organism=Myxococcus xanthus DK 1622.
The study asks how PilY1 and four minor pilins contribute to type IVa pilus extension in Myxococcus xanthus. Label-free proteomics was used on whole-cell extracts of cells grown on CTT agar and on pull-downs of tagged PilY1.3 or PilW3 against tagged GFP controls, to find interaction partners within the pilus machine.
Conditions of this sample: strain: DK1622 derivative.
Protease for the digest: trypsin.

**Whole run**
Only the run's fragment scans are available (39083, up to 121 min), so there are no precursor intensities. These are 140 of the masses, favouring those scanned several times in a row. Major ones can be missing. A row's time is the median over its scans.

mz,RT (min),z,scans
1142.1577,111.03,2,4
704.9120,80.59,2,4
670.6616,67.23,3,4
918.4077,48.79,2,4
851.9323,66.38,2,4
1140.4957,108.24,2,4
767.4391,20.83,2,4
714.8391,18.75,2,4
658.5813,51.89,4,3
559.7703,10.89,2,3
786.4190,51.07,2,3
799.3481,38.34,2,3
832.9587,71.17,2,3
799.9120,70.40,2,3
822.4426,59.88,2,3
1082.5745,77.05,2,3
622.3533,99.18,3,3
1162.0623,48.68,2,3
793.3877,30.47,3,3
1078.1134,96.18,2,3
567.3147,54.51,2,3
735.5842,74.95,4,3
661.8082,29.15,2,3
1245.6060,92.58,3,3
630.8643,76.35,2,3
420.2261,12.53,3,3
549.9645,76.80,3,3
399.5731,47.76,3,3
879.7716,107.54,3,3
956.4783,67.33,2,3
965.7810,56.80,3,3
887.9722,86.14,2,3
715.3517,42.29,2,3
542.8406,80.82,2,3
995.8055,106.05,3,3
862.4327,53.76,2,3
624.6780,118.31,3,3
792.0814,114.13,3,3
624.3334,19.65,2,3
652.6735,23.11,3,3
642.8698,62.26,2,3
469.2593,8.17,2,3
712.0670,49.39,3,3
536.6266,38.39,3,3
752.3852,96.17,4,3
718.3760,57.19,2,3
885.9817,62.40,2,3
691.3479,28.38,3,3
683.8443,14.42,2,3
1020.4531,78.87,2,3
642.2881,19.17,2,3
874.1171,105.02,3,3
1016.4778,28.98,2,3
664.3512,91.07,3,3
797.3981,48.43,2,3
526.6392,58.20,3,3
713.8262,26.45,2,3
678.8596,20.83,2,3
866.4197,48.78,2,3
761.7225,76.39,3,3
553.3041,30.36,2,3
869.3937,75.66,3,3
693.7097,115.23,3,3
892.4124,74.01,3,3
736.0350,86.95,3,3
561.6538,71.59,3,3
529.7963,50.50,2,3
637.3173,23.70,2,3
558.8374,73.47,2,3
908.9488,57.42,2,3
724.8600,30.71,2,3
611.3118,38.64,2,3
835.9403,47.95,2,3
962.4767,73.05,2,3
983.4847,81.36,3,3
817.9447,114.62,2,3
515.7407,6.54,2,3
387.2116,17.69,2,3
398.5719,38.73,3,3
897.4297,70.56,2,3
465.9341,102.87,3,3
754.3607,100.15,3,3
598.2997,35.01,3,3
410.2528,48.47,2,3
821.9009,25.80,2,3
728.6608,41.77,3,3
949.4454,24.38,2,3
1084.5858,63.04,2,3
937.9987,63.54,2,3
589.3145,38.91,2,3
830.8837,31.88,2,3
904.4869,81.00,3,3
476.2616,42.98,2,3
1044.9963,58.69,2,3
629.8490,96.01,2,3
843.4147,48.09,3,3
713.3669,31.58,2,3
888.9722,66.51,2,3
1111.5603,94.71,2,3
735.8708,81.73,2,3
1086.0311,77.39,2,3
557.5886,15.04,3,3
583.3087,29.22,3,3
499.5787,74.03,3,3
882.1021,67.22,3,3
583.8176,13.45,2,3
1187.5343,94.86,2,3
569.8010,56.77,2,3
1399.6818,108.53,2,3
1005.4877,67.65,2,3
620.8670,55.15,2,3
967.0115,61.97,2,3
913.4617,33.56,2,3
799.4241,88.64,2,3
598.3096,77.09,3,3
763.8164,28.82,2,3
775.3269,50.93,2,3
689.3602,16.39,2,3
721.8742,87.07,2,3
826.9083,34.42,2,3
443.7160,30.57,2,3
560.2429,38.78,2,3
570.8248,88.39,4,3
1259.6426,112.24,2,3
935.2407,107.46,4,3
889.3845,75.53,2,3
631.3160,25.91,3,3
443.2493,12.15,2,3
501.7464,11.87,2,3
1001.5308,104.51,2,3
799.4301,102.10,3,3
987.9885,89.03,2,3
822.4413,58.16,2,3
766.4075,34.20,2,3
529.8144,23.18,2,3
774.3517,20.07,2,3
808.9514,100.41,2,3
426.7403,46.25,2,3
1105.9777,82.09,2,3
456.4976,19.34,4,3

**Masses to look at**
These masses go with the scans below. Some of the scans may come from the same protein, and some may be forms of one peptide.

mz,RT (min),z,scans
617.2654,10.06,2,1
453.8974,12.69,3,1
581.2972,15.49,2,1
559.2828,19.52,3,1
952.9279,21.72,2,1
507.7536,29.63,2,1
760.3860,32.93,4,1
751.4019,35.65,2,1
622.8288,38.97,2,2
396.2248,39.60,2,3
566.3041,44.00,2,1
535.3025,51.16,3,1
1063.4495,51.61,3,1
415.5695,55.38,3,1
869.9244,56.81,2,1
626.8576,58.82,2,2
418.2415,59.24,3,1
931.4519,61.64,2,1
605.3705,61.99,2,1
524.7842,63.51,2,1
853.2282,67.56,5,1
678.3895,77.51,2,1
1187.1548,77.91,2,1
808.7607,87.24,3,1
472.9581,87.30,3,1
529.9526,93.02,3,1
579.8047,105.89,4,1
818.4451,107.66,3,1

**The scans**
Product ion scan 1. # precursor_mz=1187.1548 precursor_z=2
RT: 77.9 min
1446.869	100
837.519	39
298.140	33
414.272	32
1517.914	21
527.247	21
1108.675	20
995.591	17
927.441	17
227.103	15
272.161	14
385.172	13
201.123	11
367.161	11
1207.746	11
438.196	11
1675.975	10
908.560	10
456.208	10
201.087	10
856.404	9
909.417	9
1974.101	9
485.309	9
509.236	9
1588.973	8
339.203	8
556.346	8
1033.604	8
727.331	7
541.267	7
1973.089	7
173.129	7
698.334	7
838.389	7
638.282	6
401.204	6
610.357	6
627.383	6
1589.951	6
Matched peaks: y16 (1446.869), y9 (837.519), internal-AEP (298.140), y4 (414.272), y17 (1517.914), internal-PEASAA (527.247), y12 (1108.675), y11 (995.591), b10 (927.441), internal-EP (227.103), b3 (272.161), internal-PEAS (385.172), b2 (201.123), y13 (1207.746), y19 (1675.975), y10 (908.560), internal-PEASA (456.208), internal-AE (201.087), b9 (856.404), y5 (485.309), internal-PAAV (339.203), y6 (556.346), a2 (173.129), b7 (698.334), b9-H2O (838.389), b4 (401.204), y7-NH3 (610.357), y7 (627.383)
Putative IDs:
1. SLAEPEASAAPAAVISAPIAAAPVAK 99%

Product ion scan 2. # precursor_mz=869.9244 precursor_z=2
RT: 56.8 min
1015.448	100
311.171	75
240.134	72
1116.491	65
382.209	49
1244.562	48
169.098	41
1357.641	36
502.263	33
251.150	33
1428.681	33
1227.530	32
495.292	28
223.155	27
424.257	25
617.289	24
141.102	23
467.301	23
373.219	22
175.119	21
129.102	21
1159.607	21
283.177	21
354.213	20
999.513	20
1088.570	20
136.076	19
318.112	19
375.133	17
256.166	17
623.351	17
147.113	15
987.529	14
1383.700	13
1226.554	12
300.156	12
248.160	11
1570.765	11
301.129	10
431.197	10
Matched peaks: y8 (1015.448), b4 (311.171), b3 (240.134), y9 (1116.491), b5 (382.209), y10 (1244.562), b2 (169.098), y11 (1357.641), y4 (502.263), y12 (1428.681), y10-NH3 (1227.530), b6 (495.292), internal-PAAAL (424.257), y5 (617.289), a2 (141.102), a6 (467.301), y3 (373.219), y1 (175.119), a4 (283.177), a5 (354.213), internal-AAL (256.166), b7 (623.351), y10-H2O (1226.554), y14 (1570.765)
Putative IDs:
1. APAAALQTPWDDEPTR 99%

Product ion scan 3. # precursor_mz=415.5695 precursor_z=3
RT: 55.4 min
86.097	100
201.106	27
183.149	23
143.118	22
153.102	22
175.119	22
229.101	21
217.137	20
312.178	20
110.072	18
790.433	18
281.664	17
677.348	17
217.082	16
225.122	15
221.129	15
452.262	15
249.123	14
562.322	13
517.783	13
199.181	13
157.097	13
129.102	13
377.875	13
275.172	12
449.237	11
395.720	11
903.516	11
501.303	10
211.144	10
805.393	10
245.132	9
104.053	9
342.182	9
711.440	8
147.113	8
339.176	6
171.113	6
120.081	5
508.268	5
Matched peaks: imm(L/I) (86.097), internal-PM-CO (201.106), a2 (183.149), y1 (175.119), internal-PM (229.101), internal-ML-CO (217.137), y2 (312.178), imm(H) (110.072), y6 (790.433), y4 2+ (281.664), y5 (677.348), y3 2+ (225.122), y7 2+ (452.262), y4 (562.322), y8 2+ (517.783), y9 3+ (377.875), y3 (449.237), y6 2+ (395.720), y7 (903.516), b2 (211.144), internal-ML (245.132), imm(M) (104.053), b3 (342.182), y5 2+ (339.176)
Putative IDs:
1. LPMLLDLHHR 99%

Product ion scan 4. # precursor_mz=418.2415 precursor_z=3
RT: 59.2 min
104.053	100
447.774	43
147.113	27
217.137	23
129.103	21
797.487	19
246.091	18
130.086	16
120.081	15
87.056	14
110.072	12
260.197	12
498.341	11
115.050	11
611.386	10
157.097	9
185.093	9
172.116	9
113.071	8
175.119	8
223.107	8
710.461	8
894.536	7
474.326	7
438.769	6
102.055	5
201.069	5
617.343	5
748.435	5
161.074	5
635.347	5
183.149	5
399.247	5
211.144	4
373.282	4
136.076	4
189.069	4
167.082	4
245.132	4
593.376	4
Matched peaks: imm(M) (104.053), y8 2+ (447.774), y1 (147.113), internal-ML-CO (217.137), y1-H2O (129.103), y7 (797.487), b3 (246.091), y1-NH3 (130.086), a2 (87.056), imm(H) (110.072), y2 (260.197), b2 (115.050), y5 (611.386), internal-PS-CO (157.097), internal-PS (185.093), y6 (710.461), y8 (894.536), y4 (474.326), y8-H2O 2+ (438.769), internal-GM-CO (161.074), internal-PSVHTL (635.347), internal-LP-CO (183.149), y7 2+ (399.247), internal-LP (211.144), y3 (373.282), internal-GM (189.069), internal-PS-H2O (167.082), internal-ML (245.132), y5-H2O (593.376)
Putative IDs:
1. GGMLPSVHTLLK 99%

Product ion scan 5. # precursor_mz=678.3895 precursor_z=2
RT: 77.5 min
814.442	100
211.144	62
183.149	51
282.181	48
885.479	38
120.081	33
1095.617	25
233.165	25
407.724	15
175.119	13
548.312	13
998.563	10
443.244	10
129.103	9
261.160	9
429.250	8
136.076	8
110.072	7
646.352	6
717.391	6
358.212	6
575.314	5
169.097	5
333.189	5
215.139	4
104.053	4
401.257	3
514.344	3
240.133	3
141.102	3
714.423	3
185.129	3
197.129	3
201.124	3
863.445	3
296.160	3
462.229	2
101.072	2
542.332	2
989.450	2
Matched peaks: y8 (814.442), internal-LP (211.144), internal-LP-CO (183.149), internal-PLA (282.181), y9 (885.479), imm(F) (120.081), y11 (1095.617), a2 (233.165), y8 2+ (407.724), y1 (175.119), y11 2+ (548.312), y10 (998.563), y9 2+ (443.244), b2 (261.160), y6 (646.352), y7 (717.391), b3 (358.212), y5 (575.314), internal-AP (169.097), y3 (333.189), internal-APA (240.133), internal-AP-CO (141.102), internal-LA (185.129), y4 (462.229), b5 (542.332)
Putative IDs:
1. FLPLAPAALEASR 99%

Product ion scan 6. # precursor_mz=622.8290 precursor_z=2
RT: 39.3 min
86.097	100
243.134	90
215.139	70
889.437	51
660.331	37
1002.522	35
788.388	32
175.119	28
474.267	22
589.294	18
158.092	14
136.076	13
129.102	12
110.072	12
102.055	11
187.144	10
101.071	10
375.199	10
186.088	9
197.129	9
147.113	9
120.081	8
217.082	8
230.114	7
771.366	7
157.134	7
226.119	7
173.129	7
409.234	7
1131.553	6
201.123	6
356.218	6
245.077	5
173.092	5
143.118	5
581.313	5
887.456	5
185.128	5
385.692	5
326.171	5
Matched peaks: imm(L/I) (86.097), b2 (243.134), a2 (215.139), y8 (889.437), y6 (660.331), y9 (1002.522), y7 (788.388), y1 (175.119), y4 (474.267), y5 (589.294), y1-NH3 (158.092), imm(E) (102.055), imm(Q) (101.071), y3 (375.199), internal-TQ (230.114), y7-NH3 (771.366), b3 (356.218), y7-H2O 2+ (385.692)
Putative IDs:
1. LELTQADVAER 99%

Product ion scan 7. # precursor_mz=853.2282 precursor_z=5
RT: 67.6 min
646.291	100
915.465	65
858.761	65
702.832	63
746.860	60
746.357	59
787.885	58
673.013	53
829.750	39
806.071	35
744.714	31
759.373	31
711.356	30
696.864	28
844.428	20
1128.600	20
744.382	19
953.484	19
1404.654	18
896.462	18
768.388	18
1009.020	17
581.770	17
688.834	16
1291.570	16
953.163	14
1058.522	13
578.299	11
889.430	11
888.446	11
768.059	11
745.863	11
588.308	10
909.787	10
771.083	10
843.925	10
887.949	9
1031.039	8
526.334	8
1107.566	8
Matched peaks: b11 2+ (646.291), y27 3+ (915.465), y25 3+ (858.761), b12 2+ (702.832), b14 2+ (787.885), y19 3+ (673.013), y24 3+ (829.750), y23 3+ (806.071), y21 3+ isotope (744.714), b13 2+ (759.373), y20 3+ (711.356), y12 2+ (696.864), b15 2+ (844.428), y21 3+ (744.382), b12 (1404.654), y26 3+ (896.462), y22 3+ isotope (768.388), y19 2+ (1009.020), b10 2+ (581.770), b11 (1291.570), y28 3+ (953.163), b7 (889.430), b16 2+ isotope (888.446), y22 3+ (768.059), b16 2+ (887.949), y21-NH3 2+ (1107.566)
Putative IDs:
1. LC[Carbamidomethyl]HELHVSADELLGLSANAVN[Deamidated]GGARPGEPPTSPQERPEVR selected as M+1 70%
2. LC[Carbamidomethyl]HELHVSADELLGLSAN[Deamidated]AVNGGARPGEPPTSPQERPEVR selected as M+1 15%

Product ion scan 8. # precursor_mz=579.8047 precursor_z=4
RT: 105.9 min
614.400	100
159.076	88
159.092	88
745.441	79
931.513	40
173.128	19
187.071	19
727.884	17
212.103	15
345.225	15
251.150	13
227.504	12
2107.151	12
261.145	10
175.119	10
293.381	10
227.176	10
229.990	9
Matched peaks: y6 (614.400), a2 (159.076), imm(W) (159.092), y7 (745.441), y8 (931.513), b2 (187.071), y13 2+ (727.884), internal-PN (212.103), y3 (345.225), internal-LH (251.150), y1 (175.119), internal-LL (227.176)
Putative IDs:
1. DAPNTLLHIDASHWMGLVLGR 90%

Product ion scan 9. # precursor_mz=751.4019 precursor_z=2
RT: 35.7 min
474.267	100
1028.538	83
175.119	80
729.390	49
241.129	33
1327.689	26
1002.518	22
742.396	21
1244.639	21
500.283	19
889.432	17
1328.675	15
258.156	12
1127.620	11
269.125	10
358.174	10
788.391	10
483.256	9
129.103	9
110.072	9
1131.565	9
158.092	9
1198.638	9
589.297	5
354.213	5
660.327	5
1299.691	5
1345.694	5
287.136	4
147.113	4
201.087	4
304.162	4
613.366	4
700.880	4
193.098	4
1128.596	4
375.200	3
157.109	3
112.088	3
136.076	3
Compared with scan 6, the neutral mass is about 257.15 Da heavier. Recurring here: scan 6's y1, y3, y4, y5, y6, y7, y8 and y9. Shifted by that mass: that scan's b2 to 500.283 (b4 here), b3 to 613.366 (b5 here).
Matched peaks: y4 (474.267), b9 (1028.538), y1 (175.119), b2-NH3 (241.129), b12 (1327.689), y9 (1002.518), p-H2O 2+ (742.396), y11 (1244.639), b4 (500.283), y8 (889.432), b2 (258.156), b10 (1127.620), y3-NH3 (358.174), y7 (788.391), b4-NH3 (483.256), y10 (1131.565), y1-NH3 (158.092), b11 (1198.638), y5 (589.297), b3-NH3 (354.213), y6 (660.327), a12 (1299.691), y2-NH3 (287.136), internal-AE (201.087), y2 (304.162), b5 (613.366), y12 2+ (700.880), y3 (375.200), y1-H2O (157.109), imm(R-NH3) (112.088)
Putative IDs:
1. TRLELTQADVAER 99%

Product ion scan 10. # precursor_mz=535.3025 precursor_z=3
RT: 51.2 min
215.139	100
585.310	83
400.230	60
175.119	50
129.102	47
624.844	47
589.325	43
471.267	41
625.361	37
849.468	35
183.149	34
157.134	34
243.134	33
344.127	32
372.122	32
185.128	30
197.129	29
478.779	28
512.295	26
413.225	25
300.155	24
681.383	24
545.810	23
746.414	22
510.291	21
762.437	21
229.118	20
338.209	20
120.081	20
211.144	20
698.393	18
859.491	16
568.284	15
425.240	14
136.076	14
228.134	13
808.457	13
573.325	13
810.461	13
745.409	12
Matched peaks: a2 (215.139), y1 (175.119), y12 2+ (624.844), y11 2+ (589.325), y7 (849.468), internal-IA-CO (157.134), b2 (243.134), internal-IA (185.128), y4 (512.295), y3 (413.225), y13 2+ (681.383), y10 2+ (545.810), y9 2+ (510.291), y6 (762.437), b3-H2O (338.209), y7 2+ (425.240), y6-NH3 (745.409)
Putative IDs:
1. EIIASAGLSHLVTHR 99%

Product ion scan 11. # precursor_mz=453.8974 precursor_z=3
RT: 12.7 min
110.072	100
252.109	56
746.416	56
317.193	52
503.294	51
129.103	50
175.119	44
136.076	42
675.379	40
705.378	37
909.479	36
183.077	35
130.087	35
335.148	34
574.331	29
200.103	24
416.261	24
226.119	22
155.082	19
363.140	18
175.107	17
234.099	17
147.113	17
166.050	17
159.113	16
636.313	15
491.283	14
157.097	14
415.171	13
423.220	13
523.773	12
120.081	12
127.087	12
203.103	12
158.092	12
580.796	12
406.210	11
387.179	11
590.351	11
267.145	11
Matched peaks: imm(H) (110.072), internal-GGH (252.109), y8 (746.416), y3 (317.193), y5 (503.294), y1 (175.119), imm(Y) (136.076), y7 (675.379), y9 (909.479), b2-NH3 (183.077), y6 (574.331), b2 (200.103), y4 (416.261), y13-NH3 2+ (636.313), internal-GGHY (415.171), y10 2+ (523.773), y1-NH3 (158.092), y12 2+ (580.796)
Putative IDs:
1. AQGGHYATASVAAR 99%

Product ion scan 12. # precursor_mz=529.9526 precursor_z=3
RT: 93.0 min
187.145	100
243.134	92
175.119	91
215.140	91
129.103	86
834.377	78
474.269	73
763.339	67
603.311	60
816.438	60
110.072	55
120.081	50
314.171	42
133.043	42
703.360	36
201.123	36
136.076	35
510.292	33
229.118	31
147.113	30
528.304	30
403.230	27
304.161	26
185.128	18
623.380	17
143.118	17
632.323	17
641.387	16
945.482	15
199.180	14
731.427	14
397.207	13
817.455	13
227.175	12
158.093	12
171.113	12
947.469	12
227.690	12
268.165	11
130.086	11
Matched peaks: a2 (187.145), internal-LE (243.134), y1 (175.119), b2 (215.140), y7 (834.377), y4 (474.269), y6 (763.339), y5 (603.311), internal-LEA (314.171), imm(C(cam)) (133.043), internal-VE-CO (201.123), b5-H2O (510.292), internal-VE (229.118), b5 (528.304), y3 (403.230), y2 (304.161), internal-AL (185.128), b6-H2O (623.380), internal-AV-CO (143.118), b6 (641.387), internal-LL-CO (199.180), internal-LL (227.175), y1-NH3 (158.093), internal-AV (171.113), y8 (947.469)
Putative IDs:
1. TLLEALIAC[Carbamidomethyl]EAVER 99%

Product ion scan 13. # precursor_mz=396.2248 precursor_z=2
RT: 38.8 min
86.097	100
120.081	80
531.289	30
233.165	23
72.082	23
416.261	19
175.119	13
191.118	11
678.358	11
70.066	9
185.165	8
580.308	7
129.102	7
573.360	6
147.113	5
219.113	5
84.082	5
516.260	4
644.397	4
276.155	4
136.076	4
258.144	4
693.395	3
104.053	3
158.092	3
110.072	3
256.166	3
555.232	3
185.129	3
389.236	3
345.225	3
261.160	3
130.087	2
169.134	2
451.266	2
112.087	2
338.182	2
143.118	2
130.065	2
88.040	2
Matched peaks: imm(L/I) (86.097), imm(F) (120.081), y5 (531.289), a2 (233.165), y4 (416.261), y1 (175.119), y6 (678.358), y1-NH3 (158.092), y3 (345.225), b2 (261.160), imm(R-NH3) (112.087), imm(D) (88.040)
Putative IDs:
1. LFDAGIR 99%

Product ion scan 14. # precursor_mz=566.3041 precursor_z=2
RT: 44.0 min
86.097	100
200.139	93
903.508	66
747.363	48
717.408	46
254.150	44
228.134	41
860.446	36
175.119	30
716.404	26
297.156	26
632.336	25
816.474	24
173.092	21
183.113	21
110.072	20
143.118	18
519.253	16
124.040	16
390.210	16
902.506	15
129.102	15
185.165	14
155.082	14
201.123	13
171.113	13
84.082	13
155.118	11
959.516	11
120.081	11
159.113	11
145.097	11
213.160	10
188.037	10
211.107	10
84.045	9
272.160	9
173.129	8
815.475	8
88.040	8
Matched peaks: imm(L/I) (86.097), y7 (747.363), b3-H2O (254.150), y8 (860.446), y1 (175.119), y6 (632.336), b2 (173.092), y5 (519.253), y4 (390.210), b2-H2O (155.082), y9 (959.516), a2 (145.097), imm(E-H2O) (84.045), b3 (272.160), imm(D) (88.040)
Putative IDs:
1. ATVLDLEGSAR 99%

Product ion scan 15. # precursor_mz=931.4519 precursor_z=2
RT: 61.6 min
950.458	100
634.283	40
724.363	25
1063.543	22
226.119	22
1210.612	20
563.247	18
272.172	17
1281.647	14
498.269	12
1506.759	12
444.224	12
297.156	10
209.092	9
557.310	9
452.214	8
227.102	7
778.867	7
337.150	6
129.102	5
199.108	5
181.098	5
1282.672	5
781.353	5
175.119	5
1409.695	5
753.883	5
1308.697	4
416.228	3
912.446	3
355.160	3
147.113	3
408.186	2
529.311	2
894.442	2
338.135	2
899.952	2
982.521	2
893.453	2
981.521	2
Matched peaks: y8 (950.458), b6-H2O (634.283), y6 (724.363), y9 (1063.543), internal-PQ (226.119), y10 (1210.612), b5-H2O (563.247), y2 (272.172), y11 (1281.647), y4 (498.269), y13 (1506.759), internal-PQAF (444.224), internal-PQA (297.156), b2-H2O (209.092), internal-PQAFI (557.310), internal-PEPQ (452.214), b2 (227.102), internal-EPQ-H2O (337.150), a2 (199.108), b7-H2O (781.353), y1 (175.119), y12 (1409.695), y13 2+ (753.883), b8 (912.446), internal-EPQ (355.160), b8-H2O (894.442), b3-H2O (338.135)
Putative IDs:
1. EPEPQAFIPEPEPEPR 99%

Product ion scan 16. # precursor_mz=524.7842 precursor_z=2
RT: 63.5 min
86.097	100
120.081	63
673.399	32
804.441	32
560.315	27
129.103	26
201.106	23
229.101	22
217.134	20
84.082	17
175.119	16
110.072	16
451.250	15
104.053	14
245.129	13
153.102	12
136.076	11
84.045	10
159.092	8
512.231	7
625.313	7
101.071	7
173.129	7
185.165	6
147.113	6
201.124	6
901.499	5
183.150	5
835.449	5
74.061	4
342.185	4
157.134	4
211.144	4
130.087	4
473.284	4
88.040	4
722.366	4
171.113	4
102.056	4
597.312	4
Matched peaks: imm(L/I) (86.097), imm(F) (120.081), y6 (673.399), y7 (804.441), y5 (560.315), internal-PM-CO (201.106), internal-PM (229.101), a2 (217.134), y1 (175.119), y8 2+ (451.250), imm(M) (104.053), b2 (245.129), internal-LS-CO (173.129), internal-LS (201.124), y8 (901.499), internal-PML (342.185), y4 (473.284)
Putative IDs:
1. FPMLSANLR 99%

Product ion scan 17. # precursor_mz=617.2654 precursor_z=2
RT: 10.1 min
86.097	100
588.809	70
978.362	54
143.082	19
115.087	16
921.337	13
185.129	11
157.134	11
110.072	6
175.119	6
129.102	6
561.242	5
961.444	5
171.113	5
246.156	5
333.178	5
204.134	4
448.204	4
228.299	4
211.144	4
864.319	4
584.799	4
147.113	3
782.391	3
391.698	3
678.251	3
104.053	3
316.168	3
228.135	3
Matched peaks: imm(L/I) (86.097), y10 (978.362), b2 (143.082), a2 (115.087), y9 (921.337), internal-AL (185.129), internal-AL-CO (157.134), y1-H2O (129.102), internal-LG (171.113), y3 (333.178), y2 (204.134), y4 (448.204), y8 (864.319), y1 (147.113), y6 (678.251), internal-LGG (228.135)
Putative IDs:
1. AALGGGEDDDEGK 99%

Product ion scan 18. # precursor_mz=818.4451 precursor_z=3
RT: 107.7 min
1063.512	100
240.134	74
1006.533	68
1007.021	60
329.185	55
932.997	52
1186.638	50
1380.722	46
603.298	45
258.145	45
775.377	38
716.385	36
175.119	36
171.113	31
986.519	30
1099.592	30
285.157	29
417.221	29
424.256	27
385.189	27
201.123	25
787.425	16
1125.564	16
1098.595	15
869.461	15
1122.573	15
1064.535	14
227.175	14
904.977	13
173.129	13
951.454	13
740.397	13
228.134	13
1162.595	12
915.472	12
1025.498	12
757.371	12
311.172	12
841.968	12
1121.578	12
Matched peaks: b3-H2O (240.134), y20 2+ (1006.533), b4 (329.185), y19 2+ (932.997), y11 (1186.638), y13 (1380.722), y5 (603.298), b3 (258.145), y6 (716.385), y1 (175.119), internal-VA (171.113), y9 (986.519), y10 (1099.592), y4 (417.221), b5-H2O (424.256), internal-TV (201.123), y7 (787.425), y22 2+ (1098.595), b19 2+ (869.461), internal-TV-CO (173.129), y14 2+ (740.397), y8 (915.472), b4-H2O (311.172)
Putative IDs:
1. GTVALFGATGVVGHSIAQALWGQGR 90%

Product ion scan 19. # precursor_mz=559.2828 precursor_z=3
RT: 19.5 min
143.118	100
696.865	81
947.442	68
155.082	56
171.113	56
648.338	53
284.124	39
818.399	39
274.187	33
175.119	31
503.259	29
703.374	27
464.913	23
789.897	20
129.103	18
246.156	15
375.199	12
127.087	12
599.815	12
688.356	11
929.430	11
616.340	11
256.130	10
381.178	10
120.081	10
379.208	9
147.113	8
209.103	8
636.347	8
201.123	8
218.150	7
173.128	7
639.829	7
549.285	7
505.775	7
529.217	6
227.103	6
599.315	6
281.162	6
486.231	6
Matched peaks: y12 2+ (696.865), b2 (155.082), y11 2+ (648.338), b3 (284.124), y2 (274.187), y1 (175.119), y12 3+ (464.913), y14 2+ (789.897), a2 (127.087), y10 2+ (599.815), y12-NH3 2+ (688.356), a3 (256.130), b4 (381.178), y11-NH3 2+ (639.829), y9 2+ (549.285), y8 2+ (505.775), internal-EP (227.103)
Putative IDs:
1. PGEPPTSPQERPEVR 99%

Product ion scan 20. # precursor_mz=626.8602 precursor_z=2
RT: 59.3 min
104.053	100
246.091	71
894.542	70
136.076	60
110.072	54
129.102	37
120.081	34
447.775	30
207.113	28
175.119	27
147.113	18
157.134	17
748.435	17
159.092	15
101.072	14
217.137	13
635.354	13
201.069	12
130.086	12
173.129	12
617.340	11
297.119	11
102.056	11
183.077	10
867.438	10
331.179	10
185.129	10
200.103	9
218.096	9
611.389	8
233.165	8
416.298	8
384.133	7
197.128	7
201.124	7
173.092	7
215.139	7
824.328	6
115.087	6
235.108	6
Same neutral mass as scan 4, at another charge and at about the same time. Shared peaks include that scan's b3, y1, y5, y8 and y8 2+.
Matched peaks: imm(M) (104.053), b3 (246.091), y8 (894.542), imm(H) (110.072), y1-H2O (129.102), y8 2+ (447.775), y1 (147.113), internal-PSVHTL (635.354), y1-NH3 (130.086), a3 (218.096), y5 (611.389), internal-TL-H2O (197.128), internal-TL (215.139)
Putative IDs:
1. GGMLPSVHTLLK 90%

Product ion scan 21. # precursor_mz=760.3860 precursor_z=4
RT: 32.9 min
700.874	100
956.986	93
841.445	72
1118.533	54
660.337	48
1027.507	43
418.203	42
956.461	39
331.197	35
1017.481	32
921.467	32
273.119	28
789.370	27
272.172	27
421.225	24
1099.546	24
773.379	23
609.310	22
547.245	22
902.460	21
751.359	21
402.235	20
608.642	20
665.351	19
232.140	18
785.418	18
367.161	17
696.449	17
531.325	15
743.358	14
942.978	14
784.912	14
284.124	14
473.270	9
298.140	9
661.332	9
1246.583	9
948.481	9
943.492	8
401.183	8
Matched peaks: b14 2+ (700.874), b20 2+ (956.986), y9 (841.445), y11 (1027.507), y10 (956.461), y3 (331.197), b19 2+ (921.467), y9 2+ (421.225), b23 2+ (1099.546), y4 (402.235), b13 2+ (665.351), b16 2+ isotope (785.418), b16 2+ (784.912), internal-PAD (284.124), y5 (473.270), internal-PEA (298.140), y27 2+ (1246.583), b20-NH3 2+ (948.481)
Putative IDs:
1. RPVPPSEGNRPAAAPADTGAVADPEAAAAPSK 90%
Probably mixed in: SGGAQTDLELEGEGR, charge 2, m/z 759.86; its peaks: y2 (232.140), b4 (273.119), y4 (418.203), y5 (547.245), y7 (789.370), y8 (902.460), y9 (1017.481), y10 (1118.533)

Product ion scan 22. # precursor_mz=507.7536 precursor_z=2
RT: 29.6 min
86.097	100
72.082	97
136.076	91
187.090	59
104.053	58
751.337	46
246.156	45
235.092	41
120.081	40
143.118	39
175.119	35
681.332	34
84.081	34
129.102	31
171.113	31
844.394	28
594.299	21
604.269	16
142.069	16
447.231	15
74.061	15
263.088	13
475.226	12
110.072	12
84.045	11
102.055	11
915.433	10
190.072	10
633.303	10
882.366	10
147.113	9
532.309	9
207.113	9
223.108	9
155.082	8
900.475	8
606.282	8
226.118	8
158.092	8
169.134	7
Matched peaks: imm(V) (72.082), imm(Y) (136.076), imm(F) (120.081), a2 (143.118), y1 (175.119), y6 (681.332), b2 (171.113), y7 (844.394), y5 (594.299), y4 (447.231), y8 (915.433), y1-NH3 (158.092)
Putative IDs:
1. VAYSFSANR 99%

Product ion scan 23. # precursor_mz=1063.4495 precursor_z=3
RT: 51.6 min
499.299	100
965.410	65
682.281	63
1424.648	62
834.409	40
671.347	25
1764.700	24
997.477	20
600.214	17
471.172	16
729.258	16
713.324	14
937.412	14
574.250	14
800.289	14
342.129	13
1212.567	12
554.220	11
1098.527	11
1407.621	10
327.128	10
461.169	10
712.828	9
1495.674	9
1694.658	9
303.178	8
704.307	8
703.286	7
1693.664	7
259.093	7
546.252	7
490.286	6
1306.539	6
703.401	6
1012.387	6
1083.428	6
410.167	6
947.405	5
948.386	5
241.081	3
Matched peaks: y4 (499.299), b8 (965.410), b6 (682.281), y12 (1424.648), y7 (834.409), y6 (671.347), b15 (1764.700), y8 (997.477), internal-PDEEE (600.214), internal-PDEE (471.172), internal-PDEEEE (729.258), y12 2+ isotope (713.324), a8 (937.412), internal-PDE (342.129), y10 (1212.567), b5 (554.220), y9 (1098.527), y12-NH3 (1407.621), internal-PDN (327.128), y12 2+ (712.828), y13 (1495.674), b14 isotope (1694.658), y2 (303.178), y12-NH3 2+ (704.307), b14 (1693.664), internal-EE (259.093), b11 (1306.539), b8-H2O (947.405), b8-NH3 (948.386), internal-EE-H2O (241.081)
Putative IDs:
1. HAESEQPWPDEEEEAPDNTYYGDPVQR 99%

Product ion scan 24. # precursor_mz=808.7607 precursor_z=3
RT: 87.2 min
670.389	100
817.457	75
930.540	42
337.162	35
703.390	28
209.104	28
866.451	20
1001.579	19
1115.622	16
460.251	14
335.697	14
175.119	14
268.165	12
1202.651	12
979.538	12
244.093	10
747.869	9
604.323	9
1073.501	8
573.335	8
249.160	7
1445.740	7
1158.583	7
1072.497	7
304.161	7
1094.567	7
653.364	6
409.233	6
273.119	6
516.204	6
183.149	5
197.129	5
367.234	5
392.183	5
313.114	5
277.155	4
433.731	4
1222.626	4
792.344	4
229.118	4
Matched peaks: y6 (670.389), y7 (817.457), y8 (930.540), b3 (337.162), b7 (703.390), b2 (209.104), b8 (866.451), y9 (1001.579), y10 (1115.622), y4 (460.251), y6 2+ (335.697), y1 (175.119), internal-PGL (268.165), y11 (1202.651), b9 (979.538), internal-DQ (244.093), b14 2+ (747.869), b6 (604.323), y5 (573.335), internal-YI-CO (249.160), y13 (1445.740), y2 (304.161), b10 (1094.567), y6-NH3 (653.364), y7 2+ (409.233), internal-SNA (273.119), internal-PGLV (367.234), internal-YID (392.183), internal-YI (277.155), b8 2+ (433.731), b11 (1222.626), internal-ID (229.118)
Putative IDs:
1. AHQPGLVYIDQSNALFPLGVER 99%

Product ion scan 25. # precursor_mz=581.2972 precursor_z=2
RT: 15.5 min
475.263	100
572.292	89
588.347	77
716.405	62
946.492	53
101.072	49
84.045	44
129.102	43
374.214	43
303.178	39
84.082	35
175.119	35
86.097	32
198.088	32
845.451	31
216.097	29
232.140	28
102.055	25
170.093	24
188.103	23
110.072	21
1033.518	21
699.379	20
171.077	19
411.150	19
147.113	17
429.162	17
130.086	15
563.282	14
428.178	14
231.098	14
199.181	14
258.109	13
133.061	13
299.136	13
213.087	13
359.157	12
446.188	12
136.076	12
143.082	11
Matched peaks: y5 (475.263), p-H2O 2+ (572.292), y6 (588.347), y7 (716.405), y9 (946.492), a1 (101.072), imm(E-H2O) (84.045), y4 (374.214), y3 (303.178), y1 (175.119), imm(L/I) (86.097), b2-H2O (198.088), y8 (845.451), b2 (216.097), y2 (232.140), imm(E) (102.055), a2 (188.103), y10 (1033.518), y7-NH3 (699.379), b4-NH3 (429.162), b4-H2O (428.178), internal-TE (231.098), internal-EQ (258.109), b3-H2O (299.136), internal-TE-H2O (213.087), internal-TEQ (359.157), b4 (446.188), internal-AA (143.082)
Putative IDs:
1. QSTEQLTAAGR 99%

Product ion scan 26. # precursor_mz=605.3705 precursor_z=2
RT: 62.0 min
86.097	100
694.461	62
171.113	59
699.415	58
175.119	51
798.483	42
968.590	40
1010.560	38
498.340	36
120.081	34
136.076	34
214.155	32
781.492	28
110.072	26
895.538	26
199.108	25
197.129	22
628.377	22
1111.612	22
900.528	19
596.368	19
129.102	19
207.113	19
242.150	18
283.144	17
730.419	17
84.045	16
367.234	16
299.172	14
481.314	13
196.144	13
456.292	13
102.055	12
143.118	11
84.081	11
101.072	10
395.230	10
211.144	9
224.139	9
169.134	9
Matched peaks: imm(L/I) (86.097), internal-LG (171.113), y7 (699.415), y1 (175.119), y8 (798.483), y10 (968.590), a2 (214.155), internal-TP (199.108), y6 (628.377), p-H2O 2+ (596.368), b2 (242.150), imm(Q-NH3) (84.045), b3 (299.172), y4 (456.292), internal-LG-CO (143.118), a1 (101.072), b4-NH3 (395.230), internal-PL (211.144), b2-H2O (224.139)
Putative IDs:
1. QLGLVAATPLAR 99%

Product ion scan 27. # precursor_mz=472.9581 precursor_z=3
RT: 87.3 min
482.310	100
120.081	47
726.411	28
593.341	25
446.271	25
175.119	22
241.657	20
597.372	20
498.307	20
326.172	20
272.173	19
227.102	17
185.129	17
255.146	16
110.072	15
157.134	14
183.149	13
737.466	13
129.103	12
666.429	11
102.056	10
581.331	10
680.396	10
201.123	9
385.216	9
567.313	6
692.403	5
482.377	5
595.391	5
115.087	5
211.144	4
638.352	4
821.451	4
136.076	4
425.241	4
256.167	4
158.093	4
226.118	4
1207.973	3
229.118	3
Matched peaks: y4 (482.310), y1 (175.119), y4 2+ (241.657), internal-PEV (326.172), y2 (272.173), internal-PE (227.102), b2 (185.129), y2-NH3 (255.146), a2 (157.134), internal-IP-CO (183.149), y7 (737.466), y6 (666.429), imm(E) (102.056), b6 (581.331), b7 (680.396), internal-EV-CO (201.123), internal-PEVVAA (567.313), y5 (595.391), internal-IP (211.144), internal-PEVV (425.241), b3 (256.167), y1-NH3 (158.093), internal-EV (229.118)
Putative IDs:
1. LAAPEVVAAIPLPR 99%
Probably mixed in: RLDLVEVFGLTR, charge 3, m/z 473.28; its peaks: y4 (446.271), b4 (498.307), y5 (593.341), b5 (597.372), b6 (726.411), y7 (821.451)

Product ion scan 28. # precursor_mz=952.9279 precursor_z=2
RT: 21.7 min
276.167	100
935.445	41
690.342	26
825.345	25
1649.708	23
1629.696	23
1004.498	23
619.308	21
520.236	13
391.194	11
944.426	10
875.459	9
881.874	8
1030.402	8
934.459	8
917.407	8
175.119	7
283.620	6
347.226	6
Compared with scan 17, the neutral mass is about 671.33 Da heavier. Moved by the same mass: that scan's y2 to 875.459 (y8 here), y3 to 1004.498 (y9 here), y10 to 1649.708 (y16 here).
Matched peaks: y2 (276.167), y6 (690.342), y16 2+ (825.345), y16 (1649.708), b17 (1629.696), y9 (1004.498), y5 (619.308), y4 (520.236), y3 (391.194), p-NH3 2+ (944.426), y8 (875.459), b11 (1030.402), y18 2+ (917.407), y1 (175.119)
Putative IDs:
1. AALGGGEDDDEGKAVEDTR 99%

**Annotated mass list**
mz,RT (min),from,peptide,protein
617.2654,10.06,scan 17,AALGGGEDDDEGK,MJ0042 family finger-like domain protein (Q1D0G2)
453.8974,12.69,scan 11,AQGGHYATASVAAR,Serine hydroxymethyltransferase-like domain-containing protein (Q1D3L2)
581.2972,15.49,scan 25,QSTEQLTAAGR,Uncharacterized protein (Q1DEJ9)
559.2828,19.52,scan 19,PGEPPTSPQERPEVR,DNA-binding protein (Q1DFR3)
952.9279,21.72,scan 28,AALGGGEDDDEGKAVEDTR,MJ0042 family finger-like domain protein (Q1D0G2)
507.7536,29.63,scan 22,VAYSFSANR,Uncharacterized protein (Q1DEJ9)
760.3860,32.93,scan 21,RPVPPSEGNRPAAAPADTGAVADPEAAAAPSK,MJ0042 family finger-like domain protein (Q1D0G2)
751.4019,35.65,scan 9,TRLELTQADVAER,DNA-binding protein (Q1DFR3)
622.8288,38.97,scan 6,LELTQADVAER,DNA-binding protein (Q1DFR3)
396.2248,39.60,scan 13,LFDAGIR,Serine hydroxymethyltransferase-like domain-containing protein (Q1D3L2)
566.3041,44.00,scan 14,ATVLDLEGSAR,O-methyltransferase (Q1CXX7)
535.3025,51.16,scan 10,EIIASAGLSHLVTHR,O-methyltransferase (Q1CXX7)
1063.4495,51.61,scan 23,HAESEQPWPDEEEEAPDNTYYGDPVQR,MJ0042 family finger-like domain protein (Q1D0G2)
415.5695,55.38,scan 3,LPMLLDLHHR,Serine hydroxymethyltransferase-like domain-containing protein (Q1D3L2)
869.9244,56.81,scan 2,APAAALQTPWDDEPTR,MJ0042 family finger-like domain protein (Q1D0G2)
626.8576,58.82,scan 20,GGMLPSVHTLLK,DNA-binding protein (Q1DFR3)
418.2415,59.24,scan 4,GGMLPSVHTLLK,DNA-binding protein (Q1DFR3)
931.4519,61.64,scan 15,EPEPQAFIPEPEPEPR,MJ0042 family finger-like domain protein (Q1D0G2)
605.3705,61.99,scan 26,QLGLVAATPLAR,5`-nucleotidase family protein (Q1D1J8)
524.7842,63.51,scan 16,FPMLSANLR,5`-nucleotidase family protein (Q1D1J8)
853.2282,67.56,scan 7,LC[Carbamidomethyl]HELHVSADELLGLSANAVN[Deamidated]GGARPGEPPTSPQERPEVR selected as M+1 (uncertain),DNA-binding protein (Q1DFR3)
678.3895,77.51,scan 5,FLPLAPAALEASR,5`-nucleotidase family protein (Q1D1J8)
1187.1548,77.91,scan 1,SLAEPEASAAPAAVISAPIAAAPVAK,MJ0042 family finger-like domain protein (Q1D0G2)
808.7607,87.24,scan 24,AHQPGLVYIDQSNALFPLGVER,Serine hydroxymethyltransferase-like domain-containing protein (Q1D3L2)
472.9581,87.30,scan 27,LAAPEVVAAIPLPR,O-methyltransferase (Q1CXX7)
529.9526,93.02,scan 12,TLLEALIAC[Carbamidomethyl]EAVER,O-methyltransferase (Q1CXX7)
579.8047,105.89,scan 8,DAPNTLLHIDASHWMGLVLGR,Serine hydroxymethyltransferase-like domain-containing protein (Q1D3L2)
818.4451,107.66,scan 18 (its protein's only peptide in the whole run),GTVALFGATGVVGHSIAQALWGQGR,NAD-dependent epimerase/dehydratase family protein (Q1D3Y2) (rests on one peptide)

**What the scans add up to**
- Scans 1, 2, 15, 17, 21, 23 and 28: 7 peptides of MJ0042 family finger-like domain protein (MXAN_5723, Q1D0G2). These scans cover residues 63-104, 203-245, 309-327 and 414-445 of its 577 residues.
- Scans 3, 8, 11, 13 and 24: 5 peptides of Serine hydroxymethyltransferase-like domain-containing protein (MXAN_4593, Q1D3L2). These scans cover residues 59-68, 141-154, 181-202, 210-230 and 357-363 of its 456 residues.
- Scans 4, 6, 7, 9, 19 and 20: 5 peptides of DNA-binding protein (MXAN_0228, Q1DFR3). These scans cover residues 18-30 and 44-95 of its 122 residues.
- Scans 5, 16 and 26: 3 peptides of 5`-nucleotidase family protein (MXAN_5325, Q1D1J8). These scans cover residues 155-163, 213-225 and 392-403 of its 595 residues.
- Scans 10, 12, 14 and 27: 4 peptides of O-methyltransferase (MXAN_6628, Q1CXX7). These scans cover residues 60-73, 149-162, 190-200 and 204-218 of its 334 residues.
- Scans 22 and 25: 2 peptides of Uncharacterized protein (MXAN_0656, Q1DEJ9). These scans cover residues 147-155 and 230-240 of its 477 residues.